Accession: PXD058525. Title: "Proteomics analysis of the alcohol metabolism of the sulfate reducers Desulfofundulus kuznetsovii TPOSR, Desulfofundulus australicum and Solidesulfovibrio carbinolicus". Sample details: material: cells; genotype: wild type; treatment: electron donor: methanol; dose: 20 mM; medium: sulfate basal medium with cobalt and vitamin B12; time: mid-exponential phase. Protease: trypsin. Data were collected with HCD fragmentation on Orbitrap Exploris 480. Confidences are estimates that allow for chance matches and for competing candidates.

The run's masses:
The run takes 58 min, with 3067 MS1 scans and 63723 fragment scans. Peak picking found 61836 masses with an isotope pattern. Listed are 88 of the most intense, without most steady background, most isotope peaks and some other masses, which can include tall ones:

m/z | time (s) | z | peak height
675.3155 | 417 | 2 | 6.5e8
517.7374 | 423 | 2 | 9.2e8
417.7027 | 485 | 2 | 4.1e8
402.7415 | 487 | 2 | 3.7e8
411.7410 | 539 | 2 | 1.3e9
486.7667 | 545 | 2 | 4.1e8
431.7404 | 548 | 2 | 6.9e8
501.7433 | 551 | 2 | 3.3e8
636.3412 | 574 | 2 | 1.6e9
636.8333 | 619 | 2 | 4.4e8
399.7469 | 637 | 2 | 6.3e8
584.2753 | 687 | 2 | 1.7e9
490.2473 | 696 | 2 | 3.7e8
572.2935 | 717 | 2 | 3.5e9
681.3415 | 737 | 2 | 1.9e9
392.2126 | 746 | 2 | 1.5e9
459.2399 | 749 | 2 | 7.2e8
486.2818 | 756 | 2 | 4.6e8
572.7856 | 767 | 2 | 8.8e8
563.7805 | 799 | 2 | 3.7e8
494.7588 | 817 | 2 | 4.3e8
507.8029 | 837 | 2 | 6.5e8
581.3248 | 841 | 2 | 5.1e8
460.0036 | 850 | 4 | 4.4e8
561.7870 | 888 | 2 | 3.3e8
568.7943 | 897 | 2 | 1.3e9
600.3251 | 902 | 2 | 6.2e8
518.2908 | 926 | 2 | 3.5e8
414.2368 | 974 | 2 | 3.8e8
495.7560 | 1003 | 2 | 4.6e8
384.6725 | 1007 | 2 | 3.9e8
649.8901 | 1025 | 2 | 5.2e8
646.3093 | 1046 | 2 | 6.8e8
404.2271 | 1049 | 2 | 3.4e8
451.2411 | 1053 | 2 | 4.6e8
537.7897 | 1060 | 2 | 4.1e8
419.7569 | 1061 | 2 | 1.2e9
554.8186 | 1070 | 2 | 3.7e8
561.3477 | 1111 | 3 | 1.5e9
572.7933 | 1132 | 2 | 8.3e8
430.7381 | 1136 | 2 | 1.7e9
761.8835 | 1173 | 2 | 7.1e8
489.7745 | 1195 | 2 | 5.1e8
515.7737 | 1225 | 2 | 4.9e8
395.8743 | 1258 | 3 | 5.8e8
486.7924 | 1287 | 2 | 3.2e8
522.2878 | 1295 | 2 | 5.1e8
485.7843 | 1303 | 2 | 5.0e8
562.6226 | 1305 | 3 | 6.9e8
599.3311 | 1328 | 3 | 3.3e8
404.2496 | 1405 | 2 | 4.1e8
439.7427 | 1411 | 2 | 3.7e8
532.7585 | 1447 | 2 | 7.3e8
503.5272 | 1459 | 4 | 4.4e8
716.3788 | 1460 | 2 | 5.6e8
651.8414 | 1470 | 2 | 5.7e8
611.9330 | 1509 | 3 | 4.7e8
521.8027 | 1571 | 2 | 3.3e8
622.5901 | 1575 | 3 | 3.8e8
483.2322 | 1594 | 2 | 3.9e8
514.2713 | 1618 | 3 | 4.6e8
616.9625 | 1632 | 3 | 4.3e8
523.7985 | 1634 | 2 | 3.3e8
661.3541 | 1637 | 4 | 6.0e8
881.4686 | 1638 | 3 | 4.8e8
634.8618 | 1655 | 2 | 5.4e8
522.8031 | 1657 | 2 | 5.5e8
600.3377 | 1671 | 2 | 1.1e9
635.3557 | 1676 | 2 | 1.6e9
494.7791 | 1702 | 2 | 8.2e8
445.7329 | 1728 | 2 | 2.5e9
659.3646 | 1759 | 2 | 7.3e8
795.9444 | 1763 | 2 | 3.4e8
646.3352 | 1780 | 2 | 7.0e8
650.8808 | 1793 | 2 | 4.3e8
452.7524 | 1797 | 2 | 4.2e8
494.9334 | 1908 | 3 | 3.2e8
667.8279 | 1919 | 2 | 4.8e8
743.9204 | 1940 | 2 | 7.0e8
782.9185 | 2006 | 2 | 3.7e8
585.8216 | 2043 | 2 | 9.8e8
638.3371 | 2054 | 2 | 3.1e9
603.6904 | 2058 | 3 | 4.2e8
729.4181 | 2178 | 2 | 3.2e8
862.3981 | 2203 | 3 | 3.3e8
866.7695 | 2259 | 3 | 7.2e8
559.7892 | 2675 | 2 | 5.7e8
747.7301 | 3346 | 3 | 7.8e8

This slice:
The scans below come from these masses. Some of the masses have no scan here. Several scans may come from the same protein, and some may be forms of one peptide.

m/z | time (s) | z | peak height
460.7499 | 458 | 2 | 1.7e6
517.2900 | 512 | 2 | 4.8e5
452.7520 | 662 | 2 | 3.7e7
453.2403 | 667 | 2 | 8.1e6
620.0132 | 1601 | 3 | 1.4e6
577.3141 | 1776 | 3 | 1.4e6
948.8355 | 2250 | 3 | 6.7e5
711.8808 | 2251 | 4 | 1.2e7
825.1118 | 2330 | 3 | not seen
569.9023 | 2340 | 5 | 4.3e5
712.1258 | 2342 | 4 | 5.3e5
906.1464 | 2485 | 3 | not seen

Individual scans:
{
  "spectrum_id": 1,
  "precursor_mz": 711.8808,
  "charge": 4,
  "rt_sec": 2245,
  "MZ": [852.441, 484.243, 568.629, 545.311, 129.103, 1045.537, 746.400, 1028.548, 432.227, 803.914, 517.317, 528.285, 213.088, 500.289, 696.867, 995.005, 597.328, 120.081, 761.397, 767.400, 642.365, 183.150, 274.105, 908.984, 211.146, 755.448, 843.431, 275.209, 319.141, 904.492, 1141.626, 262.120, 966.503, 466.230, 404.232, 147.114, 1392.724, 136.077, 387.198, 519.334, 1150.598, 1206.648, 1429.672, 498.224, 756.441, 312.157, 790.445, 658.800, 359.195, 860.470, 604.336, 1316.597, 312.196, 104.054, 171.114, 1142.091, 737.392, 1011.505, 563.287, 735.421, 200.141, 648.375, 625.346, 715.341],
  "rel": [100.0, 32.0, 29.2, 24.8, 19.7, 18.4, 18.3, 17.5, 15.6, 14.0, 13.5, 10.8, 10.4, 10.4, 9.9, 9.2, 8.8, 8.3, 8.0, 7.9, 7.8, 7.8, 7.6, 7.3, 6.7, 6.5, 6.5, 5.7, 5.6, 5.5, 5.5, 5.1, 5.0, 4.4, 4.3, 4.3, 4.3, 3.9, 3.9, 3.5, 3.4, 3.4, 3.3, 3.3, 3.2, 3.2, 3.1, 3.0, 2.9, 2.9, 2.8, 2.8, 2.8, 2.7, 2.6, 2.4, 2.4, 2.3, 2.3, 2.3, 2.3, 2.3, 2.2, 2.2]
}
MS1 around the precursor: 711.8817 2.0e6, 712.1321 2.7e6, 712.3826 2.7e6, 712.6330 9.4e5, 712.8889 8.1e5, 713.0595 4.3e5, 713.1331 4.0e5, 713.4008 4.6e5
Peak annotations:
mz,ion
104.054,imm(M)
120.081,imm(F)
129.103,y1-H2O
147.114,y1
171.114,b2
183.150,int(IP-CO)
211.146,int(IP)
213.088,int(PD)
262.120,int(FN)
274.105,int(TGD)
275.209,y2
312.157,int(PDV)
312.196,int(PLT)
319.141,int(GFN)
404.232,a4
432.227,b4
484.243,int(PLTGD)
498.224,int(PDVGE)
517.317,a5
519.334,y4
528.285,b5-NH3
545.311,b5
568.629,y16(3+)
597.328,int(PLTGDI)
625.346,b6-NH3
642.365,b6
648.375,y5
696.867,y13(2+)
737.392,y14-H2O(2+)
746.400,y14(2+)
755.448,b7
767.400,y22(3+)
790.445,y7
803.914,y15(2+)
843.431,y16-H2O(2+)
852.441,y16(2+)
904.492,y8
908.984,y17(2+)
966.503,y18(2+)
995.005,y19(2+)
1028.548,b10
1045.537,y20(2+)
1141.626,b11
1142.091,y22-NH3(2+)
1150.598,y22(2+)
1206.648,y11
1392.724,y13
Interpretation: LGFNIPLTGDIPDVGESSKNAAEMLKK, 99%
Protein: Branched-chain amino acid ABC transporter substrate-binding protein (C3Y92_15025, A0A4P6HST2, Solidesulfovibrio carbinolicus)

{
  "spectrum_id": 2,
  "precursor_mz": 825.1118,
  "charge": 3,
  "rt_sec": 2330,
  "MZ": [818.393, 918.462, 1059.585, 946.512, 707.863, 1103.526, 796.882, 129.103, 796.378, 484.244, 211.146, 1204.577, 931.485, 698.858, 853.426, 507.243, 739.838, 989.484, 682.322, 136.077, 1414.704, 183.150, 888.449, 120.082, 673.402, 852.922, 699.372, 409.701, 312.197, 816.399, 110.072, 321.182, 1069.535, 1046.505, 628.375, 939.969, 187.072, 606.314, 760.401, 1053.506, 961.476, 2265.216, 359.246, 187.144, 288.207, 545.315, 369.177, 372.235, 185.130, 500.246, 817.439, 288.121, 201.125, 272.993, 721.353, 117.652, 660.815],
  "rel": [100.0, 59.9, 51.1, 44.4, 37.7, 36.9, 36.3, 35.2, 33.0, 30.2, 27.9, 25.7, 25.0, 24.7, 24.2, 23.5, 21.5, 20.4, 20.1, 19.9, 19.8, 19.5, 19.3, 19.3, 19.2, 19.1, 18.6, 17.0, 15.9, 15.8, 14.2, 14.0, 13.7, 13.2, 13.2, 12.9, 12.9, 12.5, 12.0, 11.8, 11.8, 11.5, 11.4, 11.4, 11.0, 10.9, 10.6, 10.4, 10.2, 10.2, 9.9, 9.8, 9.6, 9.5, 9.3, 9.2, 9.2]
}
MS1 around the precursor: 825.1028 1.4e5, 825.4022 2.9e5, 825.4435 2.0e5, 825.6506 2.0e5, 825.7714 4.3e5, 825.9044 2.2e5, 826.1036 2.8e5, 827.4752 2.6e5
Peak annotations:
mz,ion
120.082,imm(F)
129.103,y1-H2O
183.150,int(IP-CO)
187.072,b2
201.125,int(TV)
211.146,int(IP)
288.121,b3
321.182,y3
369.177,b4-H2O
409.701,y8(2+)
484.244,int(PLTGD)
507.243,y5
606.314,y6
628.375,b6
698.858,y14-H2O(2+)
707.863,y14(2+)
721.353,y7
818.393,y8
931.485,y9
946.512,b9
1046.505,y10
1059.585,b10
1103.526,y11
1204.577,y12
1414.704,y14
Interpretation: ADTVKLGFNIPLTGDIPDVGESSK, 90%
Protein: Branched-chain amino acid ABC transporter substrate-binding protein (C3Y92_15025, A0A4P6HST2, Solidesulfovibrio carbinolicus)

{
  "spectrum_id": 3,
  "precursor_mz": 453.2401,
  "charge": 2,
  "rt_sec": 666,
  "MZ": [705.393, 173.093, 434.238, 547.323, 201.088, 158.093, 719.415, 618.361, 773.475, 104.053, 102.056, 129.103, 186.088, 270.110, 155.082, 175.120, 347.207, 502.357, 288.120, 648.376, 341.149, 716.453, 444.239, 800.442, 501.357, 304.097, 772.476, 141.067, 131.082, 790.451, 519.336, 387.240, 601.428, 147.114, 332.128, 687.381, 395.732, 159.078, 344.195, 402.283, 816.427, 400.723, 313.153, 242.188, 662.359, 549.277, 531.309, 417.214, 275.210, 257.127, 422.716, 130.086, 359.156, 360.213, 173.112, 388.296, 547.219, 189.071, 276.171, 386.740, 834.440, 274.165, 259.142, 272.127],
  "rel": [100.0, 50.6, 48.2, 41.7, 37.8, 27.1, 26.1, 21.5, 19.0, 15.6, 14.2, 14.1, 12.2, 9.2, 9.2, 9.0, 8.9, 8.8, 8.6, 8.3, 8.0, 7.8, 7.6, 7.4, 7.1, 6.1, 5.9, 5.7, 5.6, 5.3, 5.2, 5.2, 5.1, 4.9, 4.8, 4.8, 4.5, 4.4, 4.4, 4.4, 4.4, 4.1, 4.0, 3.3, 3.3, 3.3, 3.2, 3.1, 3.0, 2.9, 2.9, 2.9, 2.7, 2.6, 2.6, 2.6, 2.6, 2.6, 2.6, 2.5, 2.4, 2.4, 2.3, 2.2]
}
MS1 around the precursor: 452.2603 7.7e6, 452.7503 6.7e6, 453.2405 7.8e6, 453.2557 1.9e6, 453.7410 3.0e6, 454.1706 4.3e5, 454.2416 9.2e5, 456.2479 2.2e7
Peak annotations:
mz,ion
102.056,imm(E)
131.082,int(SA-CO)
141.067,int(SA-H2O)
158.093,y1-NH3
159.078,int(SA)
173.093,a2
175.120,y1
201.088,b2
259.142,y2-NH3
270.110,b3-H2O
274.165,y5(2+)
276.171,y2
288.120,b3
341.149,b4-H2O
344.195,y7-H2O(2+)
347.207,y3
359.156,b4
417.214,y4-NH3
434.238,y4
444.239,precursor-H2O(2+)
547.323,y5
618.361,y6
687.381,y7-H2O
705.393,y7
816.427,y8-H2O
834.440,y8
Interpretation: AESALSATR, 99%
Protein: Branched-chain amino acid ABC transporter substrate-binding protein (C3Y92_15025, A0A4P6HST2, Solidesulfovibrio carbinolicus)
Likely also present: NAAEMLKK, charge 2, m/z 452.75; its peaks: y1 147.114, b2 186.088, b3 257.127, y2 275.210, y3 388.296, y4 519.336, y5 648.376, y6 719.415, y7 790.451

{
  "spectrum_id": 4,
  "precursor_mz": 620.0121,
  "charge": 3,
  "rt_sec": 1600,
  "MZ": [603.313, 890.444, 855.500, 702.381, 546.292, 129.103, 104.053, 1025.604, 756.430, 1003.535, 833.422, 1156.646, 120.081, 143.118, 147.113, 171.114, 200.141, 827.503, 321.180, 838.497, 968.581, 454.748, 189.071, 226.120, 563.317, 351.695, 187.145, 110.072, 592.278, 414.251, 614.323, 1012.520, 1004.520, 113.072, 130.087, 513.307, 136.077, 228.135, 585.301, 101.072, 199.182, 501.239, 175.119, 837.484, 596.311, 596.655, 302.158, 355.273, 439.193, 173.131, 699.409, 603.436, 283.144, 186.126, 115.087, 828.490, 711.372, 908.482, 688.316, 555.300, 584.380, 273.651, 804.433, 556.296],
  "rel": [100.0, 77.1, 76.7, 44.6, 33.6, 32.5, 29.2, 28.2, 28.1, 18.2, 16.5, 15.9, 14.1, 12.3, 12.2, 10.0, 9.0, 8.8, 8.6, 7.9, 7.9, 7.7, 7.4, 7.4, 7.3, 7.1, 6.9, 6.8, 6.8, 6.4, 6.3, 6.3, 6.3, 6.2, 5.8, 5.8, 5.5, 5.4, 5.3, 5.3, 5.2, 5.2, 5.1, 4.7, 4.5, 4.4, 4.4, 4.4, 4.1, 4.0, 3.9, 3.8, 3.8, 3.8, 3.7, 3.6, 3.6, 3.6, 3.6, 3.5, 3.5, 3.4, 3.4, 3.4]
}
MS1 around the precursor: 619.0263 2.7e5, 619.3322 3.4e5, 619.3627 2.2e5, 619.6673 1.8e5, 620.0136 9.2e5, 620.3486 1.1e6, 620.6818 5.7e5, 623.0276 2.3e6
Peak annotations:
mz,ion
101.072,imm(Q)
104.053,imm(M)
129.103,y1-H2O
130.087,y1-NH3
143.118,int(IG-CO)
147.113,y1
171.114,int(IG)
189.071,int(GM)
226.120,int(PQ)
273.651,y5(2+)
283.144,int(GPQ)
302.158,y6(2+)
321.180,y3
351.695,y7(2+)
355.273,b3
513.307,b10(2+)
546.292,y5
584.380,b5
585.301,y6-H2O
603.313,y6
699.409,b6
702.381,y7
756.430,b7
804.433,b16-NH3(2+)
827.503,a8
833.422,y8
837.484,b8-H2O
855.500,b8
890.444,y9
968.581,b9
1003.535,y10
1025.604,b10
1156.646,b11
Interpretation: KLITQDGVIGMVGPQSSK, 99%
Protein: Branched-chain amino acid ABC transporter substrate-binding protein (C3Y92_15025, A0A4P6HST2, Solidesulfovibrio carbinolicus)

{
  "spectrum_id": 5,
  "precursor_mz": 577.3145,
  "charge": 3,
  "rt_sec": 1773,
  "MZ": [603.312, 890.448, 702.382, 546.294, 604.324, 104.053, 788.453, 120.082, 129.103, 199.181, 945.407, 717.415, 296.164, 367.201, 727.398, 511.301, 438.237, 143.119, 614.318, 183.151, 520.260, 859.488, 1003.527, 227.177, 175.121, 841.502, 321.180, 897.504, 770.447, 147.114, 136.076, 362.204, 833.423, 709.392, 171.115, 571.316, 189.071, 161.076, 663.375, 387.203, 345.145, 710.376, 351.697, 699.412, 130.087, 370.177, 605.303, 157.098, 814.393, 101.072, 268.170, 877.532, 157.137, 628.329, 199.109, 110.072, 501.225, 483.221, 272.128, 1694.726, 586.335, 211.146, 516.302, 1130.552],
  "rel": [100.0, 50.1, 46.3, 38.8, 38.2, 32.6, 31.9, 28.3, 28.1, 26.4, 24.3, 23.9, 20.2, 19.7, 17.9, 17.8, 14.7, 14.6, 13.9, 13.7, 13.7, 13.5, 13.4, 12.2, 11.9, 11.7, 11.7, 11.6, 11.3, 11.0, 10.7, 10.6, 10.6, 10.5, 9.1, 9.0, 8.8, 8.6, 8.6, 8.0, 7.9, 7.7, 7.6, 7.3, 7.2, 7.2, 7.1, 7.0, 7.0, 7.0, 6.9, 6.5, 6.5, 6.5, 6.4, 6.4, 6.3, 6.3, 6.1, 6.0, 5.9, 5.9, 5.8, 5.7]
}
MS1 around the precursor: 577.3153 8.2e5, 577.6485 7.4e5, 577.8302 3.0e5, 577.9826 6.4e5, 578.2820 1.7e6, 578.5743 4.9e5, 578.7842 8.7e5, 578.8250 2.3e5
Against scan 4, the neutral mass is about 128.09 Da lighter. Recurring here: that scan's y3, y5, y6, y7, y7(2+), y8, y9 and y10. Shifted by that mass: scan 4's b3 to 227.177 (b2 here), b6 to 571.316 (b5 here), b7 to 628.329 (b6 here), b8 to 727.398 (b7 here), b10 to 897.504 (b9 here).
Peak annotations:
mz,ion
101.072,imm(Q)
104.053,imm(M)
129.103,y1-H2O
130.087,y1-NH3
143.119,int(IG-CO)
147.114,y1
157.098,int(GV)
161.076,int(GM-CO)
171.115,int(IG)
189.071,int(GM)
199.181,a2
227.177,b2
272.128,int(DGV)
321.180,y3
345.145,int(TQD)
351.697,y7(2+)
370.177,int(GPQS)
546.294,y5
571.316,b5
603.312,y6
628.329,b6
699.412,a7
702.382,y7
709.392,b7-H2O
710.376,b7-NH3
727.398,b7
833.423,y8
890.448,y9
897.504,b9
1003.527,y10
Interpretation: LITQDGVIGMVGPQSSK, 99%
Protein: Branched-chain amino acid ABC transporter substrate-binding protein (C3Y92_15025, A0A4P6HST2, Solidesulfovibrio carbinolicus)

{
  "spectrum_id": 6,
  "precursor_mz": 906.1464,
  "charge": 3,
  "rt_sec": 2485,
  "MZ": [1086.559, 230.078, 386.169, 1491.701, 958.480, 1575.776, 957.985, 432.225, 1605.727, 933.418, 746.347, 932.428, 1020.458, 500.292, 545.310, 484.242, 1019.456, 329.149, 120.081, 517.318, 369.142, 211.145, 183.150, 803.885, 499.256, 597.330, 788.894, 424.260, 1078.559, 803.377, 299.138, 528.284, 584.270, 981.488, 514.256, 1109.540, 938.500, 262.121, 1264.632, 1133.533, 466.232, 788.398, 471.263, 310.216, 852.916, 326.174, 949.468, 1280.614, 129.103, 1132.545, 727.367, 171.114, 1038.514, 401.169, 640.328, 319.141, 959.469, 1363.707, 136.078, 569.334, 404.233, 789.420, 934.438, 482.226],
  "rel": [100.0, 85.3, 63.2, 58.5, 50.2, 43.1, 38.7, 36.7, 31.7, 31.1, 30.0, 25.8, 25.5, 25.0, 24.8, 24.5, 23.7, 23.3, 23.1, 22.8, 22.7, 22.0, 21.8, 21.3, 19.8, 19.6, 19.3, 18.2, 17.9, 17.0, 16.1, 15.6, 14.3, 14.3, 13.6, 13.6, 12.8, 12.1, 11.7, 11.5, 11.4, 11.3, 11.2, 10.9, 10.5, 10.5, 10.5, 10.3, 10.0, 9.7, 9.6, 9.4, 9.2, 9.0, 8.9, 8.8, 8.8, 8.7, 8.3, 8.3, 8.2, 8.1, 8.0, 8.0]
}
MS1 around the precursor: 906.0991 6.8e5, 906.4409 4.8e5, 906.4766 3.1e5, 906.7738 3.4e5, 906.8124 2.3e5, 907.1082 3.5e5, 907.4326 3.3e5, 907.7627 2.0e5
Against scan 1, the neutral mass is about 128.08 Da lighter. The peaks in common include scan 1's b2, b4 and b5. Moved by the same mass, divided by the ion's charge: that scan's y11 to 1078.559 (y10 here), y13 to 1264.632 (y12 here), y16(2+) to 788.398 (y15(2+) here), y20(2+) to 981.488 (y19(2+) here), y22(2+) to 1086.559 (y21(2+) here).
Peak annotations:
mz,ion
120.081,imm(F)
129.103,y1-H2O
171.114,b2
319.141,int(GFN)
326.174,int(DIP)
386.169,int(NAAE)
401.169,int(DVGE)
404.233,a4
432.225,b4
484.242,int(PLTGD)
517.318,a5
528.284,b5-NH3
545.310,b5
597.330,int(PLTGDI)
788.398,y15(2+)
788.894,y15(2+) iso1
981.488,y19(2+)
1078.559,y10
1086.559,y21(2+)
1264.632,y12
1363.707,y13
1575.776,y15
Interpretation: LGFNIPLTGDIPDVGESSKNAAEMLK, 90%
Protein: Branched-chain amino acid ABC transporter substrate-binding protein (C3Y92_15025, A0A4P6HST2, Solidesulfovibrio carbinolicus)

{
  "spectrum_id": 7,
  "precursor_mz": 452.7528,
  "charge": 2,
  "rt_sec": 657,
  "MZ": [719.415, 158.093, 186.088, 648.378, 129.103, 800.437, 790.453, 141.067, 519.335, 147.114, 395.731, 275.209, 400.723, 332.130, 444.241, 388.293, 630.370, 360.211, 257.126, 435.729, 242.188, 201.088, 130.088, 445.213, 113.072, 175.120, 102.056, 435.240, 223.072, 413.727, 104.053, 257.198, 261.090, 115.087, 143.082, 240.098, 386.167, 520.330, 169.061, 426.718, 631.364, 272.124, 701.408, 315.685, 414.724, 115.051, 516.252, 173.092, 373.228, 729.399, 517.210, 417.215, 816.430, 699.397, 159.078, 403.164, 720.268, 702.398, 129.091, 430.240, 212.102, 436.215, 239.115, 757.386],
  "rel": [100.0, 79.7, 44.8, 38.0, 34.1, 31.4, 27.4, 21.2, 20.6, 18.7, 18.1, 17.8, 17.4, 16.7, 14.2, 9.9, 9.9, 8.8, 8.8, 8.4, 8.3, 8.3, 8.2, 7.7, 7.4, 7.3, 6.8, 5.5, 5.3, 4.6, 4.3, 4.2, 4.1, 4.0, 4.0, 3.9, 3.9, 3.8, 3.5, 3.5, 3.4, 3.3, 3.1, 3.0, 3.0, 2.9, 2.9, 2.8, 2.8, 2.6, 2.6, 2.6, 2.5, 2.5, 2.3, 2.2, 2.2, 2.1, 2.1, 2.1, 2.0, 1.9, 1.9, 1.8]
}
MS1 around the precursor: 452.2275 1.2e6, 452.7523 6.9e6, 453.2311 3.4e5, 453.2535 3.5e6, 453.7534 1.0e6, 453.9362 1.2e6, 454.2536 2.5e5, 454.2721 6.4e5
Relative to scan 1, this peptide measures about 1940.00 Da lighter. Recurring here: scan 1's y1, y2, y4, y5 and y7.
Peak annotations:
mz,ion
102.056,imm(E)
104.053,imm(M)
115.087,int(AA-CO)
129.103,y1-H2O
130.088,y1-NH3
143.082,int(AA)
147.114,y1
158.093,a2
169.061,b2-NH3
173.092,int(AE-CO)
186.088,b2
201.088,int(AE)
239.115,b3-H2O
240.098,b3-NH3
242.188,int(LK)
257.126,b3
257.198,y2-H2O
261.090,int(EM)
272.124,int(AAE)
275.209,y2
315.685,y5-H2O(2+)
332.130,int(AEM)
360.211,y6(2+)
373.228,int(MLK)
386.167,b4
388.293,y3
395.731,y7(2+)
403.164,int(AAEM)
444.241,precursor-NH3(2+)
445.213,int(AEML)
517.210,b5
519.335,y4
630.370,y5-H2O
648.378,y5
701.408,y6-H2O
719.415,y6
790.453,y7
Interpretation: NAAEMLKK, 99%
Protein: Branched-chain amino acid ABC transporter substrate-binding protein (C3Y92_15025, A0A4P6HST2, Solidesulfovibrio carbinolicus)

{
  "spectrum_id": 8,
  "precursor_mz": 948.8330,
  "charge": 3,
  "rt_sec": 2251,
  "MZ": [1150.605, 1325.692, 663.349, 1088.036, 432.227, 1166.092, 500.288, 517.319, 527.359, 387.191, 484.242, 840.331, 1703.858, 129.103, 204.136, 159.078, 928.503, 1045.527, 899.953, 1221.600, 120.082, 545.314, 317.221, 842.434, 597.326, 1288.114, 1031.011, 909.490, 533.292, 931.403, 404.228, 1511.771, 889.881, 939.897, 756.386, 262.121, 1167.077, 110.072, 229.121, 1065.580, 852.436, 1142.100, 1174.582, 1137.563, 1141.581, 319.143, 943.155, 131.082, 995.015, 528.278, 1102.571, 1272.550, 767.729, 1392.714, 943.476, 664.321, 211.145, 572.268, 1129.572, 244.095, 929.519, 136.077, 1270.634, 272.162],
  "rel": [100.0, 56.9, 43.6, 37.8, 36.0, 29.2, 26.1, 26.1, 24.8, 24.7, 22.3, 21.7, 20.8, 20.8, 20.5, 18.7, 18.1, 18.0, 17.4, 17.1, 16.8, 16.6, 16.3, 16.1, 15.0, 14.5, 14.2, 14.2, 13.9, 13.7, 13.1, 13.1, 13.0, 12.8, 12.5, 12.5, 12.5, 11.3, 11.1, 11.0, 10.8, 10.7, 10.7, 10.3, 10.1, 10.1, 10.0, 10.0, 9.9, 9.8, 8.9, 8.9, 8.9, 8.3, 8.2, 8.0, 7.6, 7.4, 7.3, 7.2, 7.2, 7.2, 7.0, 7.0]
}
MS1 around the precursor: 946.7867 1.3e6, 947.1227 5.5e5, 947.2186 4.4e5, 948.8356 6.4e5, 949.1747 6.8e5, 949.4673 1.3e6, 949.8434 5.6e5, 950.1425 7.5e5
The same neutral mass as scan 1, in a different charge state and at about the same time. Shared peaks include scan 1's b4, b5, y13, y16(2+), y19(2+), y20(2+) and y22(2+).
Peak annotations:
mz,ion
120.082,imm(F)
129.103,y1-H2O
319.143,int(GFN)
404.228,a4
432.227,b4
484.242,int(PLTGD)
528.278,b5-NH3
545.314,b5
597.326,int(PLTGDI)
852.436,y16(2+)
943.155,precursor-NH3(3+)
995.015,y19(2+)
1045.527,y20(2+)
1102.571,y10-NH3
1141.581,y22-H2O(2+)
1142.100,y22-NH3(2+)
1150.605,y22(2+)
1392.714,y13
1703.858,y16
Interpretation: LGFNIPLTGDIPDVGESSKNAAEMLKK, 60%; something else, 40%
Protein: Branched-chain amino acid ABC transporter substrate-binding protein (C3Y92_15025, A0A4P6HST2, Solidesulfovibrio carbinolicus), if the peptide is right
Likely also present: SAIDQGVNYVDTAWPYHGGASEPLLGK, charge 3, m/z 949.14; its peaks: b2 159.078, y2 204.136, b3 272.162, y3 317.221, b4 387.191, y5 527.359, b6 572.268, y13 1325.692, y14 1511.771

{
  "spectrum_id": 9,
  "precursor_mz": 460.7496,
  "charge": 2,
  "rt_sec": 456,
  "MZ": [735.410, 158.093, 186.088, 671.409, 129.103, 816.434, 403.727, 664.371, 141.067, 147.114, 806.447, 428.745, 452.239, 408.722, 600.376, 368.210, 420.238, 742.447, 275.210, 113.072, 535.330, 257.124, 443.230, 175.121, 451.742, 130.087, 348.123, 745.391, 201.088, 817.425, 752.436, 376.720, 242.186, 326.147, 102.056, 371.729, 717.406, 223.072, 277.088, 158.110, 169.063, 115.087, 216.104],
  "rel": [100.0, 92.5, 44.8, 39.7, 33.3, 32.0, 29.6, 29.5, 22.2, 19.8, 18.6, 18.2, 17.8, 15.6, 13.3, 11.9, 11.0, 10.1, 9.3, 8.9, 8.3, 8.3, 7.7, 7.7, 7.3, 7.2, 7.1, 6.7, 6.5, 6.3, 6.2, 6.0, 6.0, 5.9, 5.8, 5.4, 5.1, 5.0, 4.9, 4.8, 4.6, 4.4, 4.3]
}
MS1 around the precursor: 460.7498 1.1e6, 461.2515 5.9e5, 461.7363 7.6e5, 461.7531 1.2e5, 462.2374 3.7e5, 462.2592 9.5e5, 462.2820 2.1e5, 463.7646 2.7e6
Compared with scan 7, this peptide measures about 15.99 Da heavier. Recurring here: scan 7's b2, b3, y1 and y2. Shifted by that mass, divided by the ion's charge: that scan's y4 to 535.330, y5 to 664.371, y6 to 735.410, y6(2+) to 368.210, y7 to 806.447.
Peak annotations:
mz,ion
102.056,imm(E)
129.103,y1-H2O
130.087,y1-NH3
147.114,y1
158.093,a2
169.063,b2-NH3
186.088,b2
201.088,int(AE)
242.186,int(LK)
257.124,b3
275.210,y2
277.088,int(EM(ox))
348.123,int(AEM(ox))
368.210,y6(2+)
371.729,y7-CH4SO(2+)
403.727,y7(2+)
451.742,precursor-H2O(2+)
452.239,precursor-NH3(2+)
535.330,y4
600.376,y5-CH4SO
664.371,y5
671.409,y6-CH4SO
717.406,y6-H2O
735.410,y6
742.447,y7-CH4SO
806.447,y7
Interpretation: NAAEM(ox)LKK, 99%
Protein: Branched-chain amino acid ABC transporter substrate-binding protein (C3Y92_15025, A0A4P6HST2, Solidesulfovibrio carbinolicus)

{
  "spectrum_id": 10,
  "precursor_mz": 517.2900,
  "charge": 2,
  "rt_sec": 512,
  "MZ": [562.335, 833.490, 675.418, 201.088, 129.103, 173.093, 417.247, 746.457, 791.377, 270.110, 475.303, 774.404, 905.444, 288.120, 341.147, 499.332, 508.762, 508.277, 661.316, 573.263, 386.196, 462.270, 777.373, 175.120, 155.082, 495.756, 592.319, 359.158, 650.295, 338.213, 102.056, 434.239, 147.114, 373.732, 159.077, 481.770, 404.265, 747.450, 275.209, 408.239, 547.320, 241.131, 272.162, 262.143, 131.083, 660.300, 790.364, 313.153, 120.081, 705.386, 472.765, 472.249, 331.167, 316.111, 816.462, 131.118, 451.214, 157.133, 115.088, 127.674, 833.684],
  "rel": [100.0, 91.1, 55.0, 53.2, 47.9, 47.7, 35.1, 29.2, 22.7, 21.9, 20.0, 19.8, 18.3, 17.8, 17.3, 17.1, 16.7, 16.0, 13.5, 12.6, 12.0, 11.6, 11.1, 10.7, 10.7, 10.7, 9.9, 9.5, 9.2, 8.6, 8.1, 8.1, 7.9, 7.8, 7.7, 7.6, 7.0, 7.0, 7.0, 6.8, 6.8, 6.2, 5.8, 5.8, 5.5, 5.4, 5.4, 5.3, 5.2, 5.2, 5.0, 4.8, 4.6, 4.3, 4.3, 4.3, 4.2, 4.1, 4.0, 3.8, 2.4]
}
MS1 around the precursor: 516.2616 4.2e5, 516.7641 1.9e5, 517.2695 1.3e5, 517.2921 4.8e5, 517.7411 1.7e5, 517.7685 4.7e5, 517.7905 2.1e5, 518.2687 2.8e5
Against scan 3, this peptide measures about 128.10 Da heavier. Shared peaks include that scan's b2, b3 and b4. Moved by the same mass, divided by the ion's charge: scan 3's y2 to 404.265 (y3 here), y3 to 475.303 (y4 here), y4 to 562.335 (y5 here), y5 to 675.418 (y6 here), y5(2+) to 338.213 (y6(2+) here).
Peak annotations:
mz,ion
102.056,imm(E)
129.103,y1-H2O
131.083,int(SA-CO)
147.114,y1
159.077,int(SA)
173.093,a2
201.088,b2
270.110,b3-H2O
272.162,int(SAL)
288.120,b3
338.213,y6(2+)
341.147,b4-H2O
359.158,b4
373.732,y7(2+)
404.265,y3
408.239,y8-H2O(2+)
417.247,y8(2+)
472.765,y9-H2O(2+)
475.303,y4
481.770,y9(2+)
562.335,y5
675.418,y6
746.457,y7
816.462,y8-NH3
833.490,y8
Interpretation: AESALSATRK, 99%
Protein: Branched-chain amino acid ABC transporter substrate-binding protein (C3Y92_15025, A0A4P6HST2, Solidesulfovibrio carbinolicus)

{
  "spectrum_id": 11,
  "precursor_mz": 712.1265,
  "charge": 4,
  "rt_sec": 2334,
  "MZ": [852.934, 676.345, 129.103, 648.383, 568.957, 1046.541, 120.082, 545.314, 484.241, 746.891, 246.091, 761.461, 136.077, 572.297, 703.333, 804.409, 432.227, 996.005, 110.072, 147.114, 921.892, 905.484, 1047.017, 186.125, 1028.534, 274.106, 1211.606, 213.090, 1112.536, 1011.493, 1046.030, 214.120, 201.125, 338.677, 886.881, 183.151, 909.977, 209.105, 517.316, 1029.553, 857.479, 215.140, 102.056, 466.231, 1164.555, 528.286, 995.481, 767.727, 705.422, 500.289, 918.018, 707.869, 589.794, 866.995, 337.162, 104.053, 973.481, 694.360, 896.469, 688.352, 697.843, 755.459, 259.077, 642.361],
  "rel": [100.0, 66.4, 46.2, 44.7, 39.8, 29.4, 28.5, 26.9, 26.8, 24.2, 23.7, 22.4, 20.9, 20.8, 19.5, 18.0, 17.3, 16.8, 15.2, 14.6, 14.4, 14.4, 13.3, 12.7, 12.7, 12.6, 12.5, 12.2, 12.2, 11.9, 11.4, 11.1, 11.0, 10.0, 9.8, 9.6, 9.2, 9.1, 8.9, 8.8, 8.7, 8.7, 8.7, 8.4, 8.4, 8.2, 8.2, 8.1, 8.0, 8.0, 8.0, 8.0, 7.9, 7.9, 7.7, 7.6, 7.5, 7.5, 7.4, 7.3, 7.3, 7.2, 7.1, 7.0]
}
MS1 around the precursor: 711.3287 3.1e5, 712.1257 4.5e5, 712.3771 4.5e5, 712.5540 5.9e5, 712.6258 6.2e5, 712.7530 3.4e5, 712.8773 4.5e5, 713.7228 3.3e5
Against scan 1, the neutral mass is about 0.98 Da heavier. The peaks in common include scan 1's b4, b5, b6, b7, b10, y1 and y5. Shifted by that mass, divided by the ion's charge: scan 1's y8 to 905.484, y14(2+) to 746.891, y15(2+) to 804.409, y16(2+) to 852.934, y16(3+) to 568.957.
Peak annotations:
mz,ion
102.056,imm(E)
104.053,imm(M)
120.082,imm(F)
129.103,y1-H2O
147.114,y1
274.106,int(TGD)
432.227,b4
484.241,int(PLTGD)
517.316,a5
528.286,b5-NH3
545.314,b5
568.957,y16(3+)
642.361,b6
648.383,y5
688.352,y13-H2O(2+)
707.869,precursor-NH3(4+)
746.891,y14(2+)
755.459,b7
767.727,y22(3+)
804.409,y15(2+)
852.934,y16(2+)
905.484,y8
1028.534,b10
1046.030,y20(2+)
Interpretation: LGFNIPLTGDIPDVGESSKN(deam)AAEMLKK, 85%; something else, 15%
Protein: Branched-chain amino acid ABC transporter substrate-binding protein (C3Y92_15025, A0A4P6HST2, Solidesulfovibrio carbinolicus)

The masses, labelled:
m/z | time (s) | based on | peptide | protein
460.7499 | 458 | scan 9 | NAAEM(ox)LKK | Branched-chain amino acid ABC transporter substrate-binding protein (A0A4P6HST2)
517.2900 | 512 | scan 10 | AESALSATRK | Branched-chain amino acid ABC transporter substrate-binding protein (A0A4P6HST2)
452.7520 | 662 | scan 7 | NAAEMLKK | Branched-chain amino acid ABC transporter substrate-binding protein (A0A4P6HST2)
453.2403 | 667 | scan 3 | AESALSATR | Branched-chain amino acid ABC transporter substrate-binding protein (A0A4P6HST2)
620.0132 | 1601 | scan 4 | KLITQDGVIGMVGPQSSK | Branched-chain amino acid ABC transporter substrate-binding protein (A0A4P6HST2)
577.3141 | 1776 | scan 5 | LITQDGVIGMVGPQSSK | Branched-chain amino acid ABC transporter substrate-binding protein (A0A4P6HST2)
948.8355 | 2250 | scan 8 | LGFNIPLTGDIPDVGESSKNAAEMLKK (uncertain) | Branched-chain amino acid ABC transporter substrate-binding protein (A0A4P6HST2), if the peptide is right
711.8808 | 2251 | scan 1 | LGFNIPLTGDIPDVGESSKNAAEMLKK | Branched-chain amino acid ABC transporter substrate-binding protein (A0A4P6HST2)
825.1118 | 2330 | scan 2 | ADTVKLGFNIPLTGDIPDVGESSK | Branched-chain amino acid ABC transporter substrate-binding protein (A0A4P6HST2)
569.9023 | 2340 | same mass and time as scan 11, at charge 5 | LGFNIPLTGDIPDVGESSKN(deam)AAEMLKK | Branched-chain amino acid ABC transporter substrate-binding protein (A0A4P6HST2)
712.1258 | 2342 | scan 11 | LGFNIPLTGDIPDVGESSKN(deam)AAEMLKK | Branched-chain amino acid ABC transporter substrate-binding protein (A0A4P6HST2)
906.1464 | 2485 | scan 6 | LGFNIPLTGDIPDVGESSKNAAEMLK | Branched-chain amino acid ABC transporter substrate-binding protein (A0A4P6HST2)

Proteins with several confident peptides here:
- Scans 1, 2, 3, 4, 5, 6, 7, 9, 10 and 11: 8 peptides of Branched-chain amino acid ABC transporter substrate-binding protein (C3Y92_15025, A0A4P6HST2, Solidesulfovibrio carbinolicus). These scans cover residues 22-53 and 81-107 of its 388 residues. Scan 8 may belong here too.